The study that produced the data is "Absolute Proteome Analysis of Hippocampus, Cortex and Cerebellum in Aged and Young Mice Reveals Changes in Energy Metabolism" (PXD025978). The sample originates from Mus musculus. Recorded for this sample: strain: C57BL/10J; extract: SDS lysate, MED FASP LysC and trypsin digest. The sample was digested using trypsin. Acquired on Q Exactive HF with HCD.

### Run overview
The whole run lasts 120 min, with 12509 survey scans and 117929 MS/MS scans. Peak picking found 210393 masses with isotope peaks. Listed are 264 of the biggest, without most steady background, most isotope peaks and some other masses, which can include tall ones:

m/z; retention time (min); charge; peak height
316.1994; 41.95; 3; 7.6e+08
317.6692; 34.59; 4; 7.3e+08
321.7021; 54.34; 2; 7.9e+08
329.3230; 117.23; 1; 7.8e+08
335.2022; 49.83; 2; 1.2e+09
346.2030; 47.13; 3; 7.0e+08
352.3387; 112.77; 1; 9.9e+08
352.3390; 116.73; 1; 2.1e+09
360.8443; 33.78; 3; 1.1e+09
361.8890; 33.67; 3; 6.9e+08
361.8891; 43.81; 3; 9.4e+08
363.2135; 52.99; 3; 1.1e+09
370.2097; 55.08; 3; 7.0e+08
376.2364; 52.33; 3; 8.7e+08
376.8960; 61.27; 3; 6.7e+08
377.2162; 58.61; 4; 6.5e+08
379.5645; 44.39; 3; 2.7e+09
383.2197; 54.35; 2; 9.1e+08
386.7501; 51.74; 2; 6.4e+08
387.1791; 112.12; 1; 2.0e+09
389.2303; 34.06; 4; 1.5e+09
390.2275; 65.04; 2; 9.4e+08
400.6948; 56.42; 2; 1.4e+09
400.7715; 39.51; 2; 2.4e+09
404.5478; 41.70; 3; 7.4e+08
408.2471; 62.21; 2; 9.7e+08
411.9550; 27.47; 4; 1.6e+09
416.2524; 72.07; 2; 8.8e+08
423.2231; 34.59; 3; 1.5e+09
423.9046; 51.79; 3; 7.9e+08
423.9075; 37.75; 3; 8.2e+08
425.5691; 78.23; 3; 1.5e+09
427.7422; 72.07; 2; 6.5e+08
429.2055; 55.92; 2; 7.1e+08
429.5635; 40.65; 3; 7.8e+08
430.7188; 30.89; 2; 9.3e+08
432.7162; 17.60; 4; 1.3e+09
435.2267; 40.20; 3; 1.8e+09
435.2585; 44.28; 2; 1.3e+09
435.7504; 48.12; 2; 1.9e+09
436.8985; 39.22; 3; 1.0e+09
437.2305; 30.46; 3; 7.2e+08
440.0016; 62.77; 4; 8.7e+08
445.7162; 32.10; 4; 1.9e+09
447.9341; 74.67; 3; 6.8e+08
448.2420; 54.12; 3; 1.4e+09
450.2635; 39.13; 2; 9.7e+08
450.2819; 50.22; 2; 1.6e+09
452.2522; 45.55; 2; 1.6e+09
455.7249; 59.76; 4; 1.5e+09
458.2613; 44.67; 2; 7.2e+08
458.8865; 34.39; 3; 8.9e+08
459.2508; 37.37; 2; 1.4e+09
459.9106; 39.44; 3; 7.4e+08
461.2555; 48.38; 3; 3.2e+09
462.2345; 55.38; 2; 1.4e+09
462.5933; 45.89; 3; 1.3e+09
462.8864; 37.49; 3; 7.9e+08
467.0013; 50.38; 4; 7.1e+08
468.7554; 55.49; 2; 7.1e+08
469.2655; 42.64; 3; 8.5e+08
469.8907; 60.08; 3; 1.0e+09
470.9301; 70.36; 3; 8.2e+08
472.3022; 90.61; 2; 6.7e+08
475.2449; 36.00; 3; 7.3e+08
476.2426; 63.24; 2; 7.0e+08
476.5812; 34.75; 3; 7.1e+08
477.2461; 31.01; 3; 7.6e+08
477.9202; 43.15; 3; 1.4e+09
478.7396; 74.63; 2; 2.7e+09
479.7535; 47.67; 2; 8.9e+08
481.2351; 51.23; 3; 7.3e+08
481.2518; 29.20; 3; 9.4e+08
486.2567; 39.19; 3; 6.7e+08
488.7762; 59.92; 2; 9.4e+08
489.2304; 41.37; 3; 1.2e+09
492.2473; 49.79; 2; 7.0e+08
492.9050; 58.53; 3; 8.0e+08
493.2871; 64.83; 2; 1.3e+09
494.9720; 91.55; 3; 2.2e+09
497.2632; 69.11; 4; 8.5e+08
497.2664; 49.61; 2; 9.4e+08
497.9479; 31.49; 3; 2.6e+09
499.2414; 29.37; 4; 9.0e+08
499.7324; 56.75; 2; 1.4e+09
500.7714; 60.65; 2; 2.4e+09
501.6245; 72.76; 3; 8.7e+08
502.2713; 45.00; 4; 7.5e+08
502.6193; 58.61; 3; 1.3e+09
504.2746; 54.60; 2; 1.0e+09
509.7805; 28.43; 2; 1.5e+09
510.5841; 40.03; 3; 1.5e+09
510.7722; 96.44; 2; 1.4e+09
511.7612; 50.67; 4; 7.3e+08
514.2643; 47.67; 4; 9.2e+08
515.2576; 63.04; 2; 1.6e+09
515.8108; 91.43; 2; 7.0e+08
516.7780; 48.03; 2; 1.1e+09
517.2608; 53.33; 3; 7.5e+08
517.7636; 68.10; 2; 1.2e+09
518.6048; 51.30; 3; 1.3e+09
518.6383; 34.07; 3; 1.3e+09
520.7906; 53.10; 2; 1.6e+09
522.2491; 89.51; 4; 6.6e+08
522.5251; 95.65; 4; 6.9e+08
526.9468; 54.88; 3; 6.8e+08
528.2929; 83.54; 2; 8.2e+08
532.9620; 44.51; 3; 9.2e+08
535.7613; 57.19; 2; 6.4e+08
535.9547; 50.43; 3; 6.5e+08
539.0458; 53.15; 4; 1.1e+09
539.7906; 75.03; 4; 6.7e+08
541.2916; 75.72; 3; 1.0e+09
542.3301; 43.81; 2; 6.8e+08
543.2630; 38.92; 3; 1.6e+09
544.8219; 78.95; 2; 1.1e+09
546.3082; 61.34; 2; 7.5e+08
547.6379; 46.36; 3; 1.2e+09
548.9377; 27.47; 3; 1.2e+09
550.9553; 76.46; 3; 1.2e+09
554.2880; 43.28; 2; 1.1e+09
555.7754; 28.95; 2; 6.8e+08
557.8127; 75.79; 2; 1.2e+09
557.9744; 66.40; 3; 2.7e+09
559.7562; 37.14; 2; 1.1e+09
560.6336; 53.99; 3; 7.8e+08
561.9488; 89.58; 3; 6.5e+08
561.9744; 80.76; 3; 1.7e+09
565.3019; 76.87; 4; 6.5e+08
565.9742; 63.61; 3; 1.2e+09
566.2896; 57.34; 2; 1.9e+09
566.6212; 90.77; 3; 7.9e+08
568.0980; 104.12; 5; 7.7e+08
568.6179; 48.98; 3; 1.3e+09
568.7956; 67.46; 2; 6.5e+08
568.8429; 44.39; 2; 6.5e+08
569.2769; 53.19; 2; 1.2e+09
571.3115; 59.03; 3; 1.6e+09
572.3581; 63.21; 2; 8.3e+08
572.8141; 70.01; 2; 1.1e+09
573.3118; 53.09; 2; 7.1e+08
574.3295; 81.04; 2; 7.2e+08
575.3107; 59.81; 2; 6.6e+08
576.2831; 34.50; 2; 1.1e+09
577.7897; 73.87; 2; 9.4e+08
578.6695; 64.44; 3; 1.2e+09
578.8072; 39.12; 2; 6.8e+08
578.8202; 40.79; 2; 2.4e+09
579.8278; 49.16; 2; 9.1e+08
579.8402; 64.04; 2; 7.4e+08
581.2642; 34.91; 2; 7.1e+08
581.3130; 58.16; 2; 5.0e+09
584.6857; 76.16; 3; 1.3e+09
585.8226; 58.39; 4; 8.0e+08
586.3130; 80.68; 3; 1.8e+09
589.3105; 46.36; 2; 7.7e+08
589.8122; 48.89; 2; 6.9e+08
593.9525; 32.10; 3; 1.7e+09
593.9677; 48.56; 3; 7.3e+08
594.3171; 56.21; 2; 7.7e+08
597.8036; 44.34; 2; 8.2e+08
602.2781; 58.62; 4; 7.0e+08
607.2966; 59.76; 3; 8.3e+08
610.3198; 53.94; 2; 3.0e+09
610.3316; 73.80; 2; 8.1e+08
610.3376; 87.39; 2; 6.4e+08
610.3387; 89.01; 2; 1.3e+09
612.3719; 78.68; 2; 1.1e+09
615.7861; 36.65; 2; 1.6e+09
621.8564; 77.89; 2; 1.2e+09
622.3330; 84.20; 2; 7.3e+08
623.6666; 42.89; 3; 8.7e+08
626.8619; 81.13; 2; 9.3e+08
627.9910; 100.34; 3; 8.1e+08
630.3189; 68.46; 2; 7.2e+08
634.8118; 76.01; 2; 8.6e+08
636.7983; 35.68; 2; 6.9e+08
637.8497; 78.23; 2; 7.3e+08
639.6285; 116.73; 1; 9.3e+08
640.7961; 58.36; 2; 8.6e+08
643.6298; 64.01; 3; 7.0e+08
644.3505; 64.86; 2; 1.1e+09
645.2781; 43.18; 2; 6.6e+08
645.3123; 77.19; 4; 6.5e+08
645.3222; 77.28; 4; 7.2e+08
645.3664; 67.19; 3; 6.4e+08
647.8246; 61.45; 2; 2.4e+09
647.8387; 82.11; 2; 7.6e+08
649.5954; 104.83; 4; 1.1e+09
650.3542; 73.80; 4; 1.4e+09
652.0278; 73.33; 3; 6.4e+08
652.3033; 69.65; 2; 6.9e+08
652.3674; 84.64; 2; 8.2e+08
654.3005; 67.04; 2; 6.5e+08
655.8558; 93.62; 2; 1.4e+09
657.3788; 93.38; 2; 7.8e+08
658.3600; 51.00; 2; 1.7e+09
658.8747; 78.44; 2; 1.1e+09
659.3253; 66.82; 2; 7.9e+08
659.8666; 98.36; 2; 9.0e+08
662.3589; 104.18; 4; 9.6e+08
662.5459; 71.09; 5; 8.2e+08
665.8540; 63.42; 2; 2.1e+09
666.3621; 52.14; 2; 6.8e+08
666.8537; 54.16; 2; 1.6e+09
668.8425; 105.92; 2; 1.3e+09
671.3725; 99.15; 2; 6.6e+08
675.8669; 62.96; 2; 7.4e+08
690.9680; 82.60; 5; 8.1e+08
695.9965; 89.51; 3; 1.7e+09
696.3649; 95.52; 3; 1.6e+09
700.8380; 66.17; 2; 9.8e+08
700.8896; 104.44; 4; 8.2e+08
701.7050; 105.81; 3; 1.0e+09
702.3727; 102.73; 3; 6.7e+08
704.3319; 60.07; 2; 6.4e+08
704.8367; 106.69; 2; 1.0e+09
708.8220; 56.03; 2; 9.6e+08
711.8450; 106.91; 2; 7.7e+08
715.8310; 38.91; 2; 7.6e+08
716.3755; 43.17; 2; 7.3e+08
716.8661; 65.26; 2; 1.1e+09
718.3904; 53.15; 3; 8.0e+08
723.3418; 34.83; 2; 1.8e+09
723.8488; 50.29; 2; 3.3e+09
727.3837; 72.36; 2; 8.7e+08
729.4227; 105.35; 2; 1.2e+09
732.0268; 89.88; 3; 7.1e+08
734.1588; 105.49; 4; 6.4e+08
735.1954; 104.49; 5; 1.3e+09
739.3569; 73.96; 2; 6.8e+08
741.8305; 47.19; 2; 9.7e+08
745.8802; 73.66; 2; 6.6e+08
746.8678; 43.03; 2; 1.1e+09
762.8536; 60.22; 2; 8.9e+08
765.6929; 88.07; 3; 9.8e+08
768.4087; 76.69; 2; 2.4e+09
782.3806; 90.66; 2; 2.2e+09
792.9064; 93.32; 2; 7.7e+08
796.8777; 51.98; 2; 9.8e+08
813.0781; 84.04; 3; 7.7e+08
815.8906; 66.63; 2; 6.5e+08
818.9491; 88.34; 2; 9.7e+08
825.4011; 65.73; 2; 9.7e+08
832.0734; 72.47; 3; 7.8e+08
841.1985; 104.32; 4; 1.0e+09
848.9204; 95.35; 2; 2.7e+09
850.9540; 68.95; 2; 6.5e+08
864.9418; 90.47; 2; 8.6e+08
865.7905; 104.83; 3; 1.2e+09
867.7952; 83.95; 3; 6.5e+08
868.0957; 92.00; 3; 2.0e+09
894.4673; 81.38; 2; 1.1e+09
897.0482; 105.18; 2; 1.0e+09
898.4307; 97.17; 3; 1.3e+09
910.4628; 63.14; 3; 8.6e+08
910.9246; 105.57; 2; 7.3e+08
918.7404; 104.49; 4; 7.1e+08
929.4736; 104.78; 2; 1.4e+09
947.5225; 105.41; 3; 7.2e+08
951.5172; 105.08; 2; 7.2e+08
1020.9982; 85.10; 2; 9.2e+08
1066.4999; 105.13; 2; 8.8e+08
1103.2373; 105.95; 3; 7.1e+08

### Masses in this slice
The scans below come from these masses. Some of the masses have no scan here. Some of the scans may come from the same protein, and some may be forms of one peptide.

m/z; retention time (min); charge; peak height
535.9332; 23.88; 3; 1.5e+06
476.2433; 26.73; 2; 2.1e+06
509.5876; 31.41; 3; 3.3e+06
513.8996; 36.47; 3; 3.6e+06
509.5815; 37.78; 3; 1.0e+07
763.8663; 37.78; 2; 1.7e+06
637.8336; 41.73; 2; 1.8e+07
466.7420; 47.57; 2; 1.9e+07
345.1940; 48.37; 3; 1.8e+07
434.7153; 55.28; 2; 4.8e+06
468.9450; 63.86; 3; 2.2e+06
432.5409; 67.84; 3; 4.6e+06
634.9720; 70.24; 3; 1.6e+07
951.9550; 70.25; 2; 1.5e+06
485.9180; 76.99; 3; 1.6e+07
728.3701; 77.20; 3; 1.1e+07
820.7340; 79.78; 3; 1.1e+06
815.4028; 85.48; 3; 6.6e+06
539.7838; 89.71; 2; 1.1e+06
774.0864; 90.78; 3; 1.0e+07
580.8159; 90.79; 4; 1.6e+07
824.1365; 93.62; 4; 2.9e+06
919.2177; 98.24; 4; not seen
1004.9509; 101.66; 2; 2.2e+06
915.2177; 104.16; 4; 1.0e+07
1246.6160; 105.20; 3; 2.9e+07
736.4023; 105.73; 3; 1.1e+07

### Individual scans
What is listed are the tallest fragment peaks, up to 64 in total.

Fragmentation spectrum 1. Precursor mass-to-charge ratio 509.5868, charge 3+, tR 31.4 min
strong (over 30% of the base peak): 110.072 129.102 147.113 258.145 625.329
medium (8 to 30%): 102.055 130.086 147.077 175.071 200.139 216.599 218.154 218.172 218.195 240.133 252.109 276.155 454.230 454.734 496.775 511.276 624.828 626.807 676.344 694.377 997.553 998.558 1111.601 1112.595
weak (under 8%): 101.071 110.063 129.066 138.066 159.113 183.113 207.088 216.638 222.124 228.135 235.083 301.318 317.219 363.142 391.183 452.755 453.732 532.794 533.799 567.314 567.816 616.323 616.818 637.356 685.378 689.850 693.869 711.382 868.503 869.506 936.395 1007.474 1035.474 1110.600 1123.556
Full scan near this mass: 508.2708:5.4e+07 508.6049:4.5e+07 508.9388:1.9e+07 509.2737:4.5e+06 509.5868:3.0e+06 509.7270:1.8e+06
Proposed peptide: SSVCQNGRDYVVAK isolated at M+1
Conf.: secure, 99%
From: Sortilin (Sort1, Q6PHU5)
Peaks accounted for: 101.071 immonium Q, 129.102 y1-H2O, 130.086 y1-NH3, 147.077 a2, 147.113 y1, 159.113 y3²⁺, 175.071 b2, 200.139 y2-H2O, 317.219 y3, 511.276 y9²⁺, 626.807 y11²⁺, 676.344 y12²⁺, 694.377 y6

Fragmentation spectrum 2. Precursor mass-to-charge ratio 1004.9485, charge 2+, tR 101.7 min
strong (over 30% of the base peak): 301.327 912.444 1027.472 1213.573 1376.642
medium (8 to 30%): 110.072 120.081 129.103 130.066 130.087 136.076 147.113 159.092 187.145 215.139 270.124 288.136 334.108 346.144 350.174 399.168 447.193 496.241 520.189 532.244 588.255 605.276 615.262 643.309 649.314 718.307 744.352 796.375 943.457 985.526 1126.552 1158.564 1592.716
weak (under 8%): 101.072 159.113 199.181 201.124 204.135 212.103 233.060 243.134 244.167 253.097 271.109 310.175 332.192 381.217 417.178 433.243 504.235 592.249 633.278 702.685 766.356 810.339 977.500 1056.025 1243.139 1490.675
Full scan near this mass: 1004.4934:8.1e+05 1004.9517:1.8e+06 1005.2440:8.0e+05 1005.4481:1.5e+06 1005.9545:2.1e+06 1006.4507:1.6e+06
Proposed peptide: WTECLYSVDPATFDAYK
Conf.: secure, 99%
From: Oxysterol-binding protein-related protein 1 (Osbpl1a, Q91XL9)
Peaks accounted for: 120.081 immonium F, 129.103 y1-H2O, 130.087 y1-NH3, 136.076 immonium Y, 147.113 y1, 159.092 immonium W, 233.060 internal-EC, 270.124 b2-H2O, 288.136 b2, 310.175 y2, 334.108 internal-TEC, 346.144 internal-ECL, 350.174 internal-YSV, 381.217 y3, 399.168 b3-H2O, 417.178 b3, 447.193 internal-TECL, 496.241 y4, 520.189 b4, 532.244 internal-PATFD, 605.276 a5, 615.262 b5-H2O, 633.278 b5, 643.309 y5, 744.352 y6, 912.444 y8, 1027.472 y9, 1126.552 y10, 1213.573 y11, 1376.642 y12, 1592.716 y14

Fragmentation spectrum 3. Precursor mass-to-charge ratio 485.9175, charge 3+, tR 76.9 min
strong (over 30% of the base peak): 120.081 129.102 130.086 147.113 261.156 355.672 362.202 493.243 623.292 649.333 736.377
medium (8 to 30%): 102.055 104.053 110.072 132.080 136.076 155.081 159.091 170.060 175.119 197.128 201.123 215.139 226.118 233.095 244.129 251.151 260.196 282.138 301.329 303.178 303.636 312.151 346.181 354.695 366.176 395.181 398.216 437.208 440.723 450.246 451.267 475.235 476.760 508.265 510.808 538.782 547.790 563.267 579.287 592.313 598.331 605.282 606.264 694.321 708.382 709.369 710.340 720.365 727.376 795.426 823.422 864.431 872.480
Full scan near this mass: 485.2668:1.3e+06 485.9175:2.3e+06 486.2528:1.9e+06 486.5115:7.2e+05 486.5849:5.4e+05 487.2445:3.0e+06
Proposed peptide: WAHLDIAGVMTNK
Conf.: secure, 99%
From: Cytosol aminopeptidase (Lap3, Q9CPY7)
Peaks accounted for: 104.053 immonium M, 110.072 immonium H, 129.102 y1-H2O, 130.086 y1-NH3, 147.113 y1, 159.091 immonium W, 233.095 internal-MT, 244.129 y2-NH3, 251.151 internal-HL, 261.156 y2, 312.151 b5²⁺, 362.202 y3, 366.176 internal-HLD, 395.181 b3, 475.235 y4-H2O, 493.243 y4, 508.265 b4, 592.313 y5, 605.282 b5-H2O, 623.292 b5, 649.333 y6, 708.382 a6, 720.365 y7, 736.377 b6, 864.431 b8

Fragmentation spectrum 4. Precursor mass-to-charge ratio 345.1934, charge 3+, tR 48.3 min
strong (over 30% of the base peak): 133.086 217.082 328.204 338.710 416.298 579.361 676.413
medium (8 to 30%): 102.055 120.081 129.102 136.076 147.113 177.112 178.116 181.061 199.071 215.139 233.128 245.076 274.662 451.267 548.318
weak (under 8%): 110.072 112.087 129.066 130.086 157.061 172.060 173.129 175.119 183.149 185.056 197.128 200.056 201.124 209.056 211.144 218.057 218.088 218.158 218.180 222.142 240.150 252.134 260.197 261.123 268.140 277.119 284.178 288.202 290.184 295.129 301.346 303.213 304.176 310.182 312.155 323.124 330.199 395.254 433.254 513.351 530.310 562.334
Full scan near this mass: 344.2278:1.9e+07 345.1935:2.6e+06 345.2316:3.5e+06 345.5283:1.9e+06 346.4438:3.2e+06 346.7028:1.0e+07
Proposed peptide: DEIPYLRK
Conf.: secure, 99%
From: Cytosol aminopeptidase (Lap3, Q9CPY7)
Peaks accounted for: 102.055 immonium E, 112.087 immonium R-NH3, 129.102 y1-H2O, 130.086 y1-NH3, 136.076 immonium Y, 147.113 y1, 183.149 internal-IP-CO, 211.144 internal-IP, 217.082 a2, 233.128 internal-PY-CO, 245.076 b2, 261.123 internal-PY, 290.184 y4²⁺, 303.213 y2, 330.199 y5-NH3²⁺, 338.710 y5²⁺, 395.254 y6²⁺, 416.298 y3, 433.254 internal-YLR, 530.310 internal-PYLR, 562.334 y4-NH3, 579.361 y4, 676.413 y5

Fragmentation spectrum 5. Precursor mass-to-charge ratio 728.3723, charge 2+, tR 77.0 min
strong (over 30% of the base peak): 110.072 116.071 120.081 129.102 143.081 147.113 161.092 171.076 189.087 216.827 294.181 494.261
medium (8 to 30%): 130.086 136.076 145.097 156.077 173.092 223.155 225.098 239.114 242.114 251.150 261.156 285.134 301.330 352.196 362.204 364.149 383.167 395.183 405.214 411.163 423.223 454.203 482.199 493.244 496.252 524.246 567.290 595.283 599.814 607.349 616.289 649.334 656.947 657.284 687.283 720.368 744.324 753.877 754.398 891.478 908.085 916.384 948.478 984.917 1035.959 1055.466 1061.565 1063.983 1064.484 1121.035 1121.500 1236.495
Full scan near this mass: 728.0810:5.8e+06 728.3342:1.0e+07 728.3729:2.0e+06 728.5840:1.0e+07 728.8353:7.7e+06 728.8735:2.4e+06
Same neutral mass as scan 3, at another charge and at about the same time. The peaks in common include that scan's b3, y1, y2, y3, y4, y6 and y7.
Proposed peptide: WAHLDIAGVMTNK
Conf.: secure, 99%
From: Cytosol aminopeptidase (Lap3, Q9CPY7)
Peaks accounted for: 110.072 immonium H, 129.102 y1-H2O, 130.086 y1-NH3, 147.113 y1, 261.156 y2, 362.204 y3, 395.183 b3, 493.244 y4, 599.814 y11²⁺, 649.334 y6, 720.368 y7, 948.478 y9, 1061.565 y10

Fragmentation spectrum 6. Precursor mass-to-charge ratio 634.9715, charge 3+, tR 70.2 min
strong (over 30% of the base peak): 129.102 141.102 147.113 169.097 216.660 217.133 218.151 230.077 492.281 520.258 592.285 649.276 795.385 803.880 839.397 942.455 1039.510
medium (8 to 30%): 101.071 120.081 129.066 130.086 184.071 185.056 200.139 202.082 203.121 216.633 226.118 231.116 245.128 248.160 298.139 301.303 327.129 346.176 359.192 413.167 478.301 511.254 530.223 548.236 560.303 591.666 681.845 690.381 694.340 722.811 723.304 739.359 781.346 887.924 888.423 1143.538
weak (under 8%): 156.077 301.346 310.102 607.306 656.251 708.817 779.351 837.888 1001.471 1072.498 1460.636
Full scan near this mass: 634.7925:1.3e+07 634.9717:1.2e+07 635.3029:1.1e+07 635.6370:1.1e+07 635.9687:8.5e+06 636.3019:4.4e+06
Proposed peptide: GAPAEDQDCGRLPDFIAK
Conf.: secure, 99%
From: Sortilin (Sort1, Q6PHU5)
Peaks accounted for: 101.071 a2, 120.081 immonium F, 129.066 b2, 129.102 y1-H2O, 130.086 y1-NH3, 147.113 y1, 200.139 y2-H2O, 218.151 y2, 226.118 b3, 298.139 internal-PAE, 413.167 internal-PAED, 478.301 y4, 560.303 y10²⁺, 592.285 y16³⁺, 656.251 internal-PAEDQD, 681.845 y12²⁺, 690.381 y6, 739.359 y13²⁺, 803.880 y14²⁺, 839.397 y15²⁺, 887.924 y16²⁺, 888.423 y16²⁺ isotope
Probably co-isolated: NDPFTSDPFTK/2 at m/z 634.79, with 230.077 b2, 248.160 y2, 327.129 b3, 492.281 y4, 607.306 y5, 694.340 y6, 795.385 y7, 942.455 y8, 1039.510 y9

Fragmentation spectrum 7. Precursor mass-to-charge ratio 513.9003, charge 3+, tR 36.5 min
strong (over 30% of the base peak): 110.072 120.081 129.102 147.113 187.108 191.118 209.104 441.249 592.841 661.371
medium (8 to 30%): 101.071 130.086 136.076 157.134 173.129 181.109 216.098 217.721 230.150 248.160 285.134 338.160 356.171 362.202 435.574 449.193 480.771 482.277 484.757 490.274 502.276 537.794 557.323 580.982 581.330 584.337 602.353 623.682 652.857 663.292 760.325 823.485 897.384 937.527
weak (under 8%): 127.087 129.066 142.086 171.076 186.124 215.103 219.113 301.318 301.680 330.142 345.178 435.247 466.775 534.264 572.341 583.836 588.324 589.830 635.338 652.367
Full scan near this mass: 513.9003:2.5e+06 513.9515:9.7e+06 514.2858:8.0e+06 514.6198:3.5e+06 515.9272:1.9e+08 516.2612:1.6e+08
Proposed peptide: no peptide assigned

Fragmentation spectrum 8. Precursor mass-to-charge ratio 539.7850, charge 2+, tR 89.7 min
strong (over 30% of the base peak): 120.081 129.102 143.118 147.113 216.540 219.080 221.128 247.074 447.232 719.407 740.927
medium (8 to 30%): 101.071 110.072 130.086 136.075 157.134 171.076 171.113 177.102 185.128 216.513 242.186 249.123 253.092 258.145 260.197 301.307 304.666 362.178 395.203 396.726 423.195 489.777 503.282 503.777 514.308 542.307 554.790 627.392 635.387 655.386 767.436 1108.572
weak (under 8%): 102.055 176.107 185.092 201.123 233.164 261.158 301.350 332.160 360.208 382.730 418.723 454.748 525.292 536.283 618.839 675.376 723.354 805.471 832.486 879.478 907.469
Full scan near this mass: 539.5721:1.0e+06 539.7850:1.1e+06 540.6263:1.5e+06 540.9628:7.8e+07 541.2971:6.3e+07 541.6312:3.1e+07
Proposed peptide: DMLPSFLQK
Conf.: probable, 90%
From: Oxysterol-binding protein-related protein 1 (Osbpl1a, Q91XL9)
Peaks accounted for: 101.071 immonium Q, 120.081 immonium F, 129.102 y1-H2O, 130.086 y1-NH3, 147.113 y1, 219.080 a2, 247.074 b2, 258.145 y2-NH3, 332.160 a3, 360.208 y6²⁺, 719.407 y6, 832.486 y7

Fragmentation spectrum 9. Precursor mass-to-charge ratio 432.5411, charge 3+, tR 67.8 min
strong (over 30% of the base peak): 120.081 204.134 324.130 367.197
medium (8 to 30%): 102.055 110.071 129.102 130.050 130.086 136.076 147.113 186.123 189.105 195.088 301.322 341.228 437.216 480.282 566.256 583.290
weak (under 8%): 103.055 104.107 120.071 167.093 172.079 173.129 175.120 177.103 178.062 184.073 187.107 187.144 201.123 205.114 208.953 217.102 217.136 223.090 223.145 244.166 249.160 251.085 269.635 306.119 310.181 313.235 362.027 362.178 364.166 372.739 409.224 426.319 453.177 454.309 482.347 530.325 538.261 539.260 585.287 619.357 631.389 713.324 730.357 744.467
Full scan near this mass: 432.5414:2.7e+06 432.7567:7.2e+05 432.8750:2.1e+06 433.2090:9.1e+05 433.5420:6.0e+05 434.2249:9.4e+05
Proposed peptide: GHELEFCLYGK
Conf.: secure, 99%
From: Sortilin (Sort1, Q6PHU5)
Peaks accounted for: 102.055 immonium E, 110.071 immonium H, 120.081 immonium F, 129.102 y1-H2O, 130.086 y1-NH3, 136.076 immonium Y, 147.113 y1, 167.093 a2, 186.123 y2-H2O, 187.107 y2-NH3, 189.105 internal-CL-CO, 195.088 b2, 204.134 y2, 217.102 internal-CL, 223.090 internal-FC-CO, 251.085 internal-FC, 306.119 b3-H2O, 324.130 b3, 364.166 internal-FCL, 367.197 y3, 437.216 b4, 480.282 y4, 538.261 a5, 566.256 b5, 583.290 y5, 713.324 b6, 730.357 y6

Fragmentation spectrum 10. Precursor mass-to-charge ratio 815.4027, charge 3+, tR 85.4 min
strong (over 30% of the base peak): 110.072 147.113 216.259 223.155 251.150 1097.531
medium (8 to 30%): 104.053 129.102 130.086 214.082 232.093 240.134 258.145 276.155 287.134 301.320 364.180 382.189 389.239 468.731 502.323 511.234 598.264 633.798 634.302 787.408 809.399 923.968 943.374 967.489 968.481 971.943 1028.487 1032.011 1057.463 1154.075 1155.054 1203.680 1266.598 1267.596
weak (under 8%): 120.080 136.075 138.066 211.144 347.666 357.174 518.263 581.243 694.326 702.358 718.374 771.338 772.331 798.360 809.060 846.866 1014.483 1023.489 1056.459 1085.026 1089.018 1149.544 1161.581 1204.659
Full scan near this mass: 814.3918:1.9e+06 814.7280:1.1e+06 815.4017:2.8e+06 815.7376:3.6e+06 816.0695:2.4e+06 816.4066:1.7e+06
Proposed peptide: HLMESPANEMTPTRFAEIIEK
Conf.: secure, 99%
From: Cytosol aminopeptidase (Lap3, Q9CPY7)
Peaks accounted for: 104.053 immonium M, 110.072 immonium H, 120.080 immonium F, 129.102 y1-H2O, 130.086 y1-NH3, 147.113 y1, 223.155 a2, 251.150 b2, 258.145 y2-H2O, 276.155 y2, 364.180 b3-H2O, 382.189 b3, 389.239 y3, 502.323 y4, 511.234 b4, 598.264 b5, 702.358 internal-PTRFAE, 798.360 b14²⁺, 809.399 p-H2O³⁺, 923.968 y16²⁺, 967.489 y17²⁺, 971.943 b17²⁺, 1023.489 y18-NH3²⁺, 1028.487 b18²⁺, 1032.011 y18²⁺, 1085.026 b19²⁺, 1089.018 y19-NH3²⁺, 1097.531 y19²⁺, 1149.544 b20²⁺, 1154.075 y20²⁺, 1203.680 y10

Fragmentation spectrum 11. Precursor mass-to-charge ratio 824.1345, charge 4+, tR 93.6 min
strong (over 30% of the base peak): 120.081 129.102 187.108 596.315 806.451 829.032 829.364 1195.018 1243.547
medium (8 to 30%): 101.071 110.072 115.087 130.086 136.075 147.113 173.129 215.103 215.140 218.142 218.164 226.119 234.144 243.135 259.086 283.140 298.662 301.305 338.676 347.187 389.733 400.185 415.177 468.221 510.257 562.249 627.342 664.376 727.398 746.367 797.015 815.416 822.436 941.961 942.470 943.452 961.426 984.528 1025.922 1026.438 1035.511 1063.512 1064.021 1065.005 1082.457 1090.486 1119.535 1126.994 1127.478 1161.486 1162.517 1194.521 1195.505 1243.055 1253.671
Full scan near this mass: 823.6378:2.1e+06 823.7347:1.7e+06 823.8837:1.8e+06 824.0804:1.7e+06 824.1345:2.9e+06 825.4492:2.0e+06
Proposed peptide: unassigned

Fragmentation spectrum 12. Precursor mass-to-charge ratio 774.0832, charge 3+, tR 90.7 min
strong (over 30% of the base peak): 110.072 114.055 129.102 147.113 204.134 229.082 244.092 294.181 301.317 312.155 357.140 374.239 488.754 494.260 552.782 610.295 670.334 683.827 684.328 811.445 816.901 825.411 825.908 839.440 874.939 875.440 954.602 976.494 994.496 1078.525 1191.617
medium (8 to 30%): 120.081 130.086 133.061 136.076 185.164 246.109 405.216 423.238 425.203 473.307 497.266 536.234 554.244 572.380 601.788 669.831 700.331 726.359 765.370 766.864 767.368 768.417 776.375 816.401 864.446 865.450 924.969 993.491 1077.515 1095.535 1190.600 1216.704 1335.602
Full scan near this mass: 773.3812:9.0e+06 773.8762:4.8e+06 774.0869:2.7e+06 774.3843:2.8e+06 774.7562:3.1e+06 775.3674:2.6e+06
Proposed peptide: TRTFYGLHQDFPSVVVVGLGK
Conf.: secure, 99%
From: Cytosol aminopeptidase (Lap3, Q9CPY7)
Peaks accounted for: 110.072 immonium H, 120.081 immonium F, 129.102 y1-H2O, 130.086 y1-NH3, 136.076 immonium Y, 147.113 y1, 204.134 y2, 244.092 internal-QD, 374.239 y4, 473.307 y5, 488.754 b8²⁺, 552.782 b9²⁺, 572.380 y6, 601.788 b10-NH3²⁺, 610.295 b10²⁺, 683.827 b11²⁺, 684.328 b11²⁺ isotope, 726.359 b6, 766.864 b13-H2O²⁺, 767.368 b13-NH3²⁺, 768.417 p-NH3³⁺, 811.445 a7, 816.401 b14-H2O²⁺, 816.901 b14-NH3²⁺, 825.411 b14²⁺, 825.908 b14²⁺ isotope, 839.440 b7, 874.939 b15²⁺, 875.440 b15²⁺ isotope, 954.602 y10, 976.494 b8, 1216.704 y12

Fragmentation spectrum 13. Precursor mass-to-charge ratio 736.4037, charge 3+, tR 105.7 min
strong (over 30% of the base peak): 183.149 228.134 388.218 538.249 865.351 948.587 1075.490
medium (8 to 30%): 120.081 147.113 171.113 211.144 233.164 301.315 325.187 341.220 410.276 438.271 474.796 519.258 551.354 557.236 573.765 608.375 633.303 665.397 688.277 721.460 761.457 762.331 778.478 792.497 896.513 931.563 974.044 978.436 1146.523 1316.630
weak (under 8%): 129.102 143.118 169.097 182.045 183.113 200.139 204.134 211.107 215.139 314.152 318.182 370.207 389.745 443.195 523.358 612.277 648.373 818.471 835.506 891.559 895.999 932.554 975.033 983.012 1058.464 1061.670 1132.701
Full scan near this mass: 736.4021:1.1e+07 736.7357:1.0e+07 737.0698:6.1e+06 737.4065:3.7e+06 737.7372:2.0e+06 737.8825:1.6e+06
Proposed peptide: LNLPINIIGLAPLCENMPSGK
Conf.: secure, 99%
From: Cytosol aminopeptidase (Lap3, Q9CPY7)
Peaks accounted for: 129.102 y1-H2O, 143.118 internal-IG-CO, 147.113 y1, 169.097 internal-AP, 171.113 internal-IG, 183.149 internal-LP-CO, 200.139 a2, 204.134 y2, 211.107 b2-NH3, 211.144 internal-LP, 228.134 b2, 314.152 internal-PLC, 325.187 internal-NLP, 341.220 b3, 370.207 y4-H2O, 388.218 y4, 410.276 a4, 438.271 b4, 443.195 internal-PLCE, 519.258 y5, 523.358 a5, 538.249 y10²⁺, 551.354 b5, 557.236 internal-PLCEN, 573.765 y11²⁺, 608.375 internal-PINIIG, 633.303 y6, 648.373 b6-NH3, 665.397 b6, 688.277 internal-PLCENM, 761.457 b7-NH3, 778.478 b7, 865.351 y8, 891.559 b8, 931.563 b9-NH3, 948.587 b9, 978.436 y9, 1058.464 y10-NH3, 1061.670 b10, 1075.490 y10, 1132.701 b11, 1146.523 y11, 1316.630 y13

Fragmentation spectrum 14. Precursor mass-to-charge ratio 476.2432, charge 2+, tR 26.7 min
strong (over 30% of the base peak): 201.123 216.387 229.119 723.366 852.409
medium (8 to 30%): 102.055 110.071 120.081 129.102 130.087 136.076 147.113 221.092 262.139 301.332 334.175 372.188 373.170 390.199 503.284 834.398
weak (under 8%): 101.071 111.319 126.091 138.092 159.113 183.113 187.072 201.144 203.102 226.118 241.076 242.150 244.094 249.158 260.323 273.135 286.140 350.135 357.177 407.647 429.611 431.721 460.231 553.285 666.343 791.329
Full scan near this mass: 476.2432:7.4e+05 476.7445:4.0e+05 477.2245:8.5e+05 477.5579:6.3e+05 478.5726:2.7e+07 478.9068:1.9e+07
Proposed peptide: VEGYIQDK
Conf.: secure, 99%
From: Oxysterol-binding protein-related protein 1 (Osbpl1a, Q91XL9) (or a close relative)
Peaks accounted for: 101.071 immonium Q, 102.055 immonium E, 129.102 y1-H2O, 130.087 y1-NH3, 136.076 immonium Y, 147.113 y1, 187.072 internal-EG, 201.123 a2, 221.092 internal-GY, 229.119 b2, 242.150 internal-IQ, 244.094 internal-QD, 262.139 y2, 286.140 b3, 334.175 internal-GYI, 350.135 internal-EGY, 357.177 internal-IQD, 372.188 y3-H2O, 373.170 y3-NH3, 390.199 y3, 503.284 y4, 666.343 y5, 723.366 y6, 834.398 y7-H2O, 852.409 y7

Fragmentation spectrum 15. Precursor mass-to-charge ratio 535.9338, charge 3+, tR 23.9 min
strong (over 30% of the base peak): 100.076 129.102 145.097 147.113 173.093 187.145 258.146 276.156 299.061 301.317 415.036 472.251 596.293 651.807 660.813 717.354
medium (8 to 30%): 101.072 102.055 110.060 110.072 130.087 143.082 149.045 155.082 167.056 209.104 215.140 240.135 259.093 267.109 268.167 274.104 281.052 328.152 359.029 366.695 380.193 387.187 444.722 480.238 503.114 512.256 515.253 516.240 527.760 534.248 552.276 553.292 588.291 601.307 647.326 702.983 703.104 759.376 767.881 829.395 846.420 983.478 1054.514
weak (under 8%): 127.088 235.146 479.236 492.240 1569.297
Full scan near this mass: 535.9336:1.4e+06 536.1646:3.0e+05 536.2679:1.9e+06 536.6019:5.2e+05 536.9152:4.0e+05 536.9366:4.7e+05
Proposed peptide: ATLEHAHQALEEEK
Conf.: secure, 99%
From: Guanylate cyclase soluble subunit alpha-1 (Gucy1a1, Q9ERL9)
Peaks accounted for: 101.072 immonium Q, 102.055 immonium E, 110.072 immonium H, 129.102 y1-H2O, 130.087 y1-NH3, 145.097 a2, 147.113 y1, 155.082 b2-H2O, 173.093 b2, 187.145 internal-TL-CO, 209.104 internal-HA, 215.140 internal-TL, 258.146 y2-H2O, 259.093 internal-EE, 267.109 internal-EH, 268.167 b3-H2O, 276.156 y2, 380.193 internal-LEH, 387.187 y3-H2O, 444.722 b8²⁺, 480.238 b9²⁺, 492.240 y8²⁺, 512.256 y13³⁺, 527.760 y9²⁺, 534.248 y4, 552.276 b5, 596.293 y10²⁺, 601.307 b11²⁺, 647.326 y5, 651.807 y11-H2O²⁺, 660.813 y11²⁺, 717.354 y12²⁺, 759.376 y13-NH3²⁺, 767.881 y13²⁺, 829.395 y7-NH3, 846.420 y7, 983.478 y8, 1054.514 y9

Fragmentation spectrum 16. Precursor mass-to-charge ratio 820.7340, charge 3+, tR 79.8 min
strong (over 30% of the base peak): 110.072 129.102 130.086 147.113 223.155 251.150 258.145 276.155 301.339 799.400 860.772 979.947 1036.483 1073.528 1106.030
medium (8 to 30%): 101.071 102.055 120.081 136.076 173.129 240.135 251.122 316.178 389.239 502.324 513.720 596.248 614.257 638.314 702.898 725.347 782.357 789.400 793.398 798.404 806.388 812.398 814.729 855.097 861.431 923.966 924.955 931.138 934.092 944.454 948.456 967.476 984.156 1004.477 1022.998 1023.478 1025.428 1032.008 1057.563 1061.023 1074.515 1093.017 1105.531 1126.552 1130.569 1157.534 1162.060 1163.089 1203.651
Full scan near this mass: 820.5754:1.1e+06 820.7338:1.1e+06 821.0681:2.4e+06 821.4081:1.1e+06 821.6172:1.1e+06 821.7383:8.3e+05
Relative to scan 10, this peptide measures about 15.99 Da heavier. The peaks in common include that scan's b2, y1, y2, y3, y4, y16²⁺, y17²⁺ and y18²⁺. Moved by the same mass, divided by the ion's charge: that scan's b5 to 614.257, b17²⁺ to 979.947, b18²⁺ to 1036.483, b19²⁺ to 1093.017, b20²⁺ to 1157.534.
Proposed peptide: HLM[Oxidation]ESPANEMTPTRFAEIIEK
Conf.: secure, 99%
From: Cytosol aminopeptidase (Lap3, Q9CPY7)
Peaks accounted for: 102.055 immonium E, 110.072 immonium H, 120.081 immonium F, 129.102 y1-H2O, 130.086 y1-NH3, 147.113 y1, 223.155 a2, 251.150 b2, 258.145 y2-H2O, 276.155 y2, 389.239 y3, 502.324 y4, 596.248 b5-H2O, 614.257 b5, 782.357 b7, 799.400 p-CH4SO³⁺, 814.729 p-H2O³⁺, 923.966 y16²⁺, 967.476 y17²⁺, 979.947 b17²⁺, 1022.998 y18-H2O²⁺, 1023.478 y18-NH3²⁺, 1025.428 b9, 1032.008 y18²⁺, 1036.483 b18²⁺, 1073.528 y19-CH4SO²⁺, 1093.017 b19²⁺, 1105.531 y19²⁺, 1106.030 y19²⁺ isotope, 1157.534 b20²⁺, 1162.060 y20²⁺, 1203.651 y10

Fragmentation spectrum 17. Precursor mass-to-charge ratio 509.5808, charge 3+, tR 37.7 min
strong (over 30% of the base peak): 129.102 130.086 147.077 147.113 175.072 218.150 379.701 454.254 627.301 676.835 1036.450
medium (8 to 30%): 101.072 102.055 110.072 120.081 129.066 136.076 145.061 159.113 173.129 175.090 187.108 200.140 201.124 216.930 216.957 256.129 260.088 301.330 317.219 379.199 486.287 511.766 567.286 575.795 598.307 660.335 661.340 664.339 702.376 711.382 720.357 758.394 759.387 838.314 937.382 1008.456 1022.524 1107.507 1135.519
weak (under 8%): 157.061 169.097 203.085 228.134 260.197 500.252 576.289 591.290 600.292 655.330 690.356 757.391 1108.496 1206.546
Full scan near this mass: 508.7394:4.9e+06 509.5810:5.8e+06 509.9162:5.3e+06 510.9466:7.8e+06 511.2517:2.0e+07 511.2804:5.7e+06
Proposed peptide: SSVCQN[Deamidated]GRDYVVAK
Conf.: secure, 98%
From: Sortilin (Sort1, Q6PHU5)
Peaks accounted for: 101.072 immonium Q, 129.102 y1-H2O, 130.086 y1-NH3, 136.076 immonium Y, 147.077 a2, 147.113 y1, 157.061 b2-H2O, 159.113 y3²⁺, 169.097 internal-SV-H2O, 175.072 b2, 175.090 internal-VC-CO, 187.108 internal-SV, 200.140 y2-H2O, 201.124 y2-NH3, 203.085 internal-VC, 218.150 y2, 256.129 b3-H2O, 317.219 y3, 454.254 y8²⁺, 511.766 y9²⁺, 567.286 y10-NH3²⁺, 575.795 y10²⁺, 627.301 y11²⁺, 676.835 y12²⁺, 720.357 y13²⁺, 1022.524 y9

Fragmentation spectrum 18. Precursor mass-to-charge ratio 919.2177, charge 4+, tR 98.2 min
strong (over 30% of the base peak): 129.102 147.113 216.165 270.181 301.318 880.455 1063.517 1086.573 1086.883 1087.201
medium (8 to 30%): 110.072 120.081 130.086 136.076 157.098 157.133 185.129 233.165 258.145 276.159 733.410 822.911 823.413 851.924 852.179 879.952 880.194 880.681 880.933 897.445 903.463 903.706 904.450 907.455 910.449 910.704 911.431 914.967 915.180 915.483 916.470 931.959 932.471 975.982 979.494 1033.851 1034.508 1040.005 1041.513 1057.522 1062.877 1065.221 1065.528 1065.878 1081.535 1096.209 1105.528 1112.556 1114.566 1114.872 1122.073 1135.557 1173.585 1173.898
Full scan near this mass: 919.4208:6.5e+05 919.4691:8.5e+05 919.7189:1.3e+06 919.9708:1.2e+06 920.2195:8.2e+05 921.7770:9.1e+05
Relative to scan 16, this peptide measures about 1213.66 Da heavier. Recurring here: that scan's y1, y2 and y19²⁺.
Proposed peptide: GVLFASGQNLARHLMESPANEM[Oxidation]TPTRFAEIIEK
Conf.: probable, 90%
From: Cytosol aminopeptidase (Lap3, Q9CPY7)
Peaks accounted for: 110.072 immonium H, 120.081 immonium F, 129.102 a2, 130.086 y1-NH3, 147.113 y1, 157.098 b2, 258.145 y2-H2O, 270.181 b3, 276.159 y2, 851.924 y30⁴⁺, 852.179 y30⁴⁺ isotope, 880.194 y31⁴⁺, 914.967 p-NH3⁴⁺, 931.959 y16²⁺, 1033.851 y27³⁺, 1040.005 y18²⁺, 1105.528 y19²⁺, 1135.557 y30³⁺

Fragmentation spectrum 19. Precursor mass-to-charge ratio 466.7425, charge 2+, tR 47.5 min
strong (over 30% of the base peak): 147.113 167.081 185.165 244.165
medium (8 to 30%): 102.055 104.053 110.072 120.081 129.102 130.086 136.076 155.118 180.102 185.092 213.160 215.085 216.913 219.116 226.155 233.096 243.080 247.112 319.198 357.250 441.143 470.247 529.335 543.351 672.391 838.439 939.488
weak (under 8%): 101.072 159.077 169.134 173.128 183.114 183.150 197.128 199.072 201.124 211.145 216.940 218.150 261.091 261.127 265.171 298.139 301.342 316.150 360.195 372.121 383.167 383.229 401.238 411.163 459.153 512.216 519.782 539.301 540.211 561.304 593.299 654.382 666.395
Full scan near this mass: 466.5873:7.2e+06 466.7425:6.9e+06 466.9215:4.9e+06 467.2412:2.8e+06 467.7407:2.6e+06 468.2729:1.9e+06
Proposed peptide: EMESVIPK
Conf.: secure, 99%
From: Oxysterol-binding protein-related protein 1 (Osbpl1a, Q91XL9)
Peaks accounted for: 102.055 a1, 104.053 immonium M, 129.102 y1-H2O, 130.086 y1-NH3, 147.113 y1, 226.155 y2-H2O, 233.096 a2, 243.080 b2-H2O, 244.165 y2, 261.091 b2, 298.139 internal-ESV-H2O, 316.150 internal-ESV, 357.250 y3, 372.121 b3-H2O, 459.153 b4-H2O, 543.351 y5, 654.382 y6-H2O, 672.391 y6
Probably co-isolated: VIM[Oxidation]VTGDHPITAK/3 at m/z 466.59, with 213.160 b2, 218.150 y2, 319.198 y3, 360.195 b3, 529.335 y5, 666.395 y6, 838.439 y8, 939.488 y9

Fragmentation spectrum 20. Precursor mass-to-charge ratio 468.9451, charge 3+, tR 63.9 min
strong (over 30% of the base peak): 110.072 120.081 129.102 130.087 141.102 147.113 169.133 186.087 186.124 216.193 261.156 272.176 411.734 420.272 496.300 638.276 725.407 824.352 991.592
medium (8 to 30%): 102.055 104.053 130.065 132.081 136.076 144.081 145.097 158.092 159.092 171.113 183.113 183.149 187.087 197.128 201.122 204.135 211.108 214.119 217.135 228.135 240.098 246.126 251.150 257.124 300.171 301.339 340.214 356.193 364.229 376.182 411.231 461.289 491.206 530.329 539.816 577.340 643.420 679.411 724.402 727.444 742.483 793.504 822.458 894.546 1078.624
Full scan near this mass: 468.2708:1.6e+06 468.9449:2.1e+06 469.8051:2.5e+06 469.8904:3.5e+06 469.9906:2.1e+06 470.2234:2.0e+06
Proposed peptide: INVSPTTYRLLK
Conf.: secure, 99%
From: Guanylate cyclase soluble subunit alpha-1 (Gucy1a1, Q9ERL9)
Peaks accounted for: 129.102 y1-H2O, 130.087 y1-NH3, 136.076 immonium Y, 147.113 y1, 211.108 b2-NH3, 228.135 b2, 496.300 y8²⁺, 539.816 y9²⁺, 894.546 y7, 991.592 y8, 1078.624 y9

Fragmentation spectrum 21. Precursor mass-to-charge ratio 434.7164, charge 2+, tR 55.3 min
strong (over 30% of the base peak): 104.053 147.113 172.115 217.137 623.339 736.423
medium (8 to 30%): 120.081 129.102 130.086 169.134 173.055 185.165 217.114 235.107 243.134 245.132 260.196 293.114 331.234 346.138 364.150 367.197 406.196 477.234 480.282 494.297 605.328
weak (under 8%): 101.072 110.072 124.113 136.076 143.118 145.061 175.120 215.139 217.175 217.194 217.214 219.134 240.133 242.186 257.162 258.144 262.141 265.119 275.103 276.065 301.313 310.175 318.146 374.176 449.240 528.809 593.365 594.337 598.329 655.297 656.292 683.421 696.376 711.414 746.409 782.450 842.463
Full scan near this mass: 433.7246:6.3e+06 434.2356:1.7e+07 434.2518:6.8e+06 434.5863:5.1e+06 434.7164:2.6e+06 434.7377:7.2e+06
Proposed peptide: DGCILGYK
Conf.: secure, 99%
From: Sortilin (Sort1, Q6PHU5)
Peaks accounted for: 129.102 y1-H2O, 130.086 y1-NH3, 136.076 immonium Y, 145.061 a2, 147.113 y1, 173.055 b2, 276.065 b3, 310.175 y2, 367.197 y3, 480.282 y4, 593.365 y5, 696.376 y6

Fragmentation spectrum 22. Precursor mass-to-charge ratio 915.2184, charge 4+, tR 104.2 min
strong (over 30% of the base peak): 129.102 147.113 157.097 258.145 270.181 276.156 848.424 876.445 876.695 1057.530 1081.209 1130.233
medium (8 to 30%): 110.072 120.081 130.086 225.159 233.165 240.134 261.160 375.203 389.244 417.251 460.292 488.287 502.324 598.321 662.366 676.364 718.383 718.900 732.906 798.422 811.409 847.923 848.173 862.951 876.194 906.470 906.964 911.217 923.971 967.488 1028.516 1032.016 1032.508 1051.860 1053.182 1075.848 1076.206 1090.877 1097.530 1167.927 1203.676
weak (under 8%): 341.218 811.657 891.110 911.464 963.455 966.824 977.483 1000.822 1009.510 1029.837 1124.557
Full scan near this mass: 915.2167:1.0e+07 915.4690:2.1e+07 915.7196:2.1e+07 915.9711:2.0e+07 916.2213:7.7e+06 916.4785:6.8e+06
Against scan 18, this peptide measures about 16.00 Da lighter. Shared peaks include scan 18's b2, b3, y1 and y2. Moved by the same mass, divided by the ion's charge: that scan's y16²⁺ to 923.971, y18²⁺ to 1032.016, y19²⁺ to 1097.530, y27³⁺ to 1028.516, y30³⁺ to 1130.233.
Proposed peptide: GVLFASGQNLARHLMESPANEMTPTRFAEIIEK
Conf.: secure, 99%
From: Cytosol aminopeptidase (Lap3, Q9CPY7)
Peaks accounted for: 110.072 immonium H, 120.081 immonium F, 129.102 a2, 130.086 y1-NH3, 147.113 y1, 157.097 b2, 233.165 internal-LF-CO, 258.145 y2-H2O, 261.160 internal-LF, 270.181 b3, 276.156 y2, 389.244 y3, 417.251 b4, 460.292 a5, 488.287 b5, 502.324 y4, 676.364 b13²⁺, 718.383 y12²⁺, 732.906 b14²⁺, 798.422 b15²⁺, 847.923 y30⁴⁺, 848.173 y30⁴⁺ isotope, 848.424 y30⁴⁺ 2nd isotope, 862.951 b16²⁺, 876.194 y31⁴⁺, 876.445 y31⁴⁺ isotope, 876.695 y31⁴⁺ 2nd isotope, 891.110 y23³⁺, 906.470 b17²⁺, 906.964 b17²⁺ isotope, 923.971 y16²⁺, 966.824 y25³⁺, 967.488 y17²⁺, 1009.510 y26³⁺, 1028.516 y27³⁺, 1032.016 y18²⁺, 1057.530 y28³⁺, 1081.209 y29³⁺, 1097.530 y19²⁺, 1130.233 y30³⁺, 1167.927 y31³⁺, 1203.676 y10

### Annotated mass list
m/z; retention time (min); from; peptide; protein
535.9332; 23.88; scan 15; ATLEHAHQALEEEK; Gucy1a1
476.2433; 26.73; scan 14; VEGYIQDK; Osbpl1a (or a close relative)
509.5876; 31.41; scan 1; SSVCQNGRDYVVAK isolated at M+1; Sort1
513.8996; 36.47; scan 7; unlabelled; -
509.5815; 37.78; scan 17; SSVCQN[Deamidated]GRDYVVAK; Sort1
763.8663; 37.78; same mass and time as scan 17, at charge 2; SSVCQN[Deamidated]GRDYVVAK; Sort1
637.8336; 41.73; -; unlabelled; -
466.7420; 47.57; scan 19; EMESVIPK; Osbpl1a
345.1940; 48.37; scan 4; DEIPYLRK; Lap3
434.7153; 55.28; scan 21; DGCILGYK; Sort1
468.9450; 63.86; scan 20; INVSPTTYRLLK; Gucy1a1
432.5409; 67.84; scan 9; GHELEFCLYGK; Sort1
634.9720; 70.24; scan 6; GAPAEDQDCGRLPDFIAK; Sort1
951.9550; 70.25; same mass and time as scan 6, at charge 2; GAPAEDQDCGRLPDFIAK; Sort1
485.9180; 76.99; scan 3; WAHLDIAGVMTNK; Lap3
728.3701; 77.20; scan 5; WAHLDIAGVMTNK; Lap3
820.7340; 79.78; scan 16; HLM[Oxidation]ESPANEMTPTRFAEIIEK; Lap3
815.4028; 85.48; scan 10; HLMESPANEMTPTRFAEIIEK; Lap3
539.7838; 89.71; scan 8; DMLPSFLQK; Osbpl1a
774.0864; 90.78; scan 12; TRTFYGLHQDFPSVVVVGLGK; Lap3
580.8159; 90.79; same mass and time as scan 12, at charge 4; TRTFYGLHQDFPSVVVVGLGK; Lap3
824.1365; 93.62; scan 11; unlabelled; -
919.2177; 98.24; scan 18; GVLFASGQNLARHLMESPANEM[Oxidation]TPTRFAEIIEK; Lap3
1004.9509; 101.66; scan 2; WTECLYSVDPATFDAYK; Osbpl1a
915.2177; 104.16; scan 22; GVLFASGQNLARHLMESPANEMTPTRFAEIIEK; Lap3
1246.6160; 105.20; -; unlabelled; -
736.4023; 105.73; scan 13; LNLPINIIGLAPLCENMPSGK; Lap3

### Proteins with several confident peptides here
- Scans 1, 6, 9, 17 and 21: 4 peptides of Sortilin (Sort1, Q6PHU5). These scans cover residues 76-93, 630-637, 646-659 and 694-704 of its 825 residues.
- Scans 2, 8, 14 and 19: 4 peptides of Oxysterol-binding protein-related protein 1 (Osbpl1a, Q91XL9). These scans cover residues 392-400, 756-763, 775-791 and 862-869 of its 950 residues. 1 of the peptides could also come from a close relative.
- Scans 3, 4, 5, 10, 12, 13, 16, 18 and 22: 6 peptides of Cytosol aminopeptidase (Lap3, Q9CPY7). These scans cover residues 83-103, 189-221, 322-342 and 477-497 of its 519 residues.
- Scans 15 and 20: 2 peptides of Guanylate cyclase soluble subunit alpha-1 (Gucy1a1, Q9ERL9). These scans cover residues 434-447 and 616-627 of its 691 residues.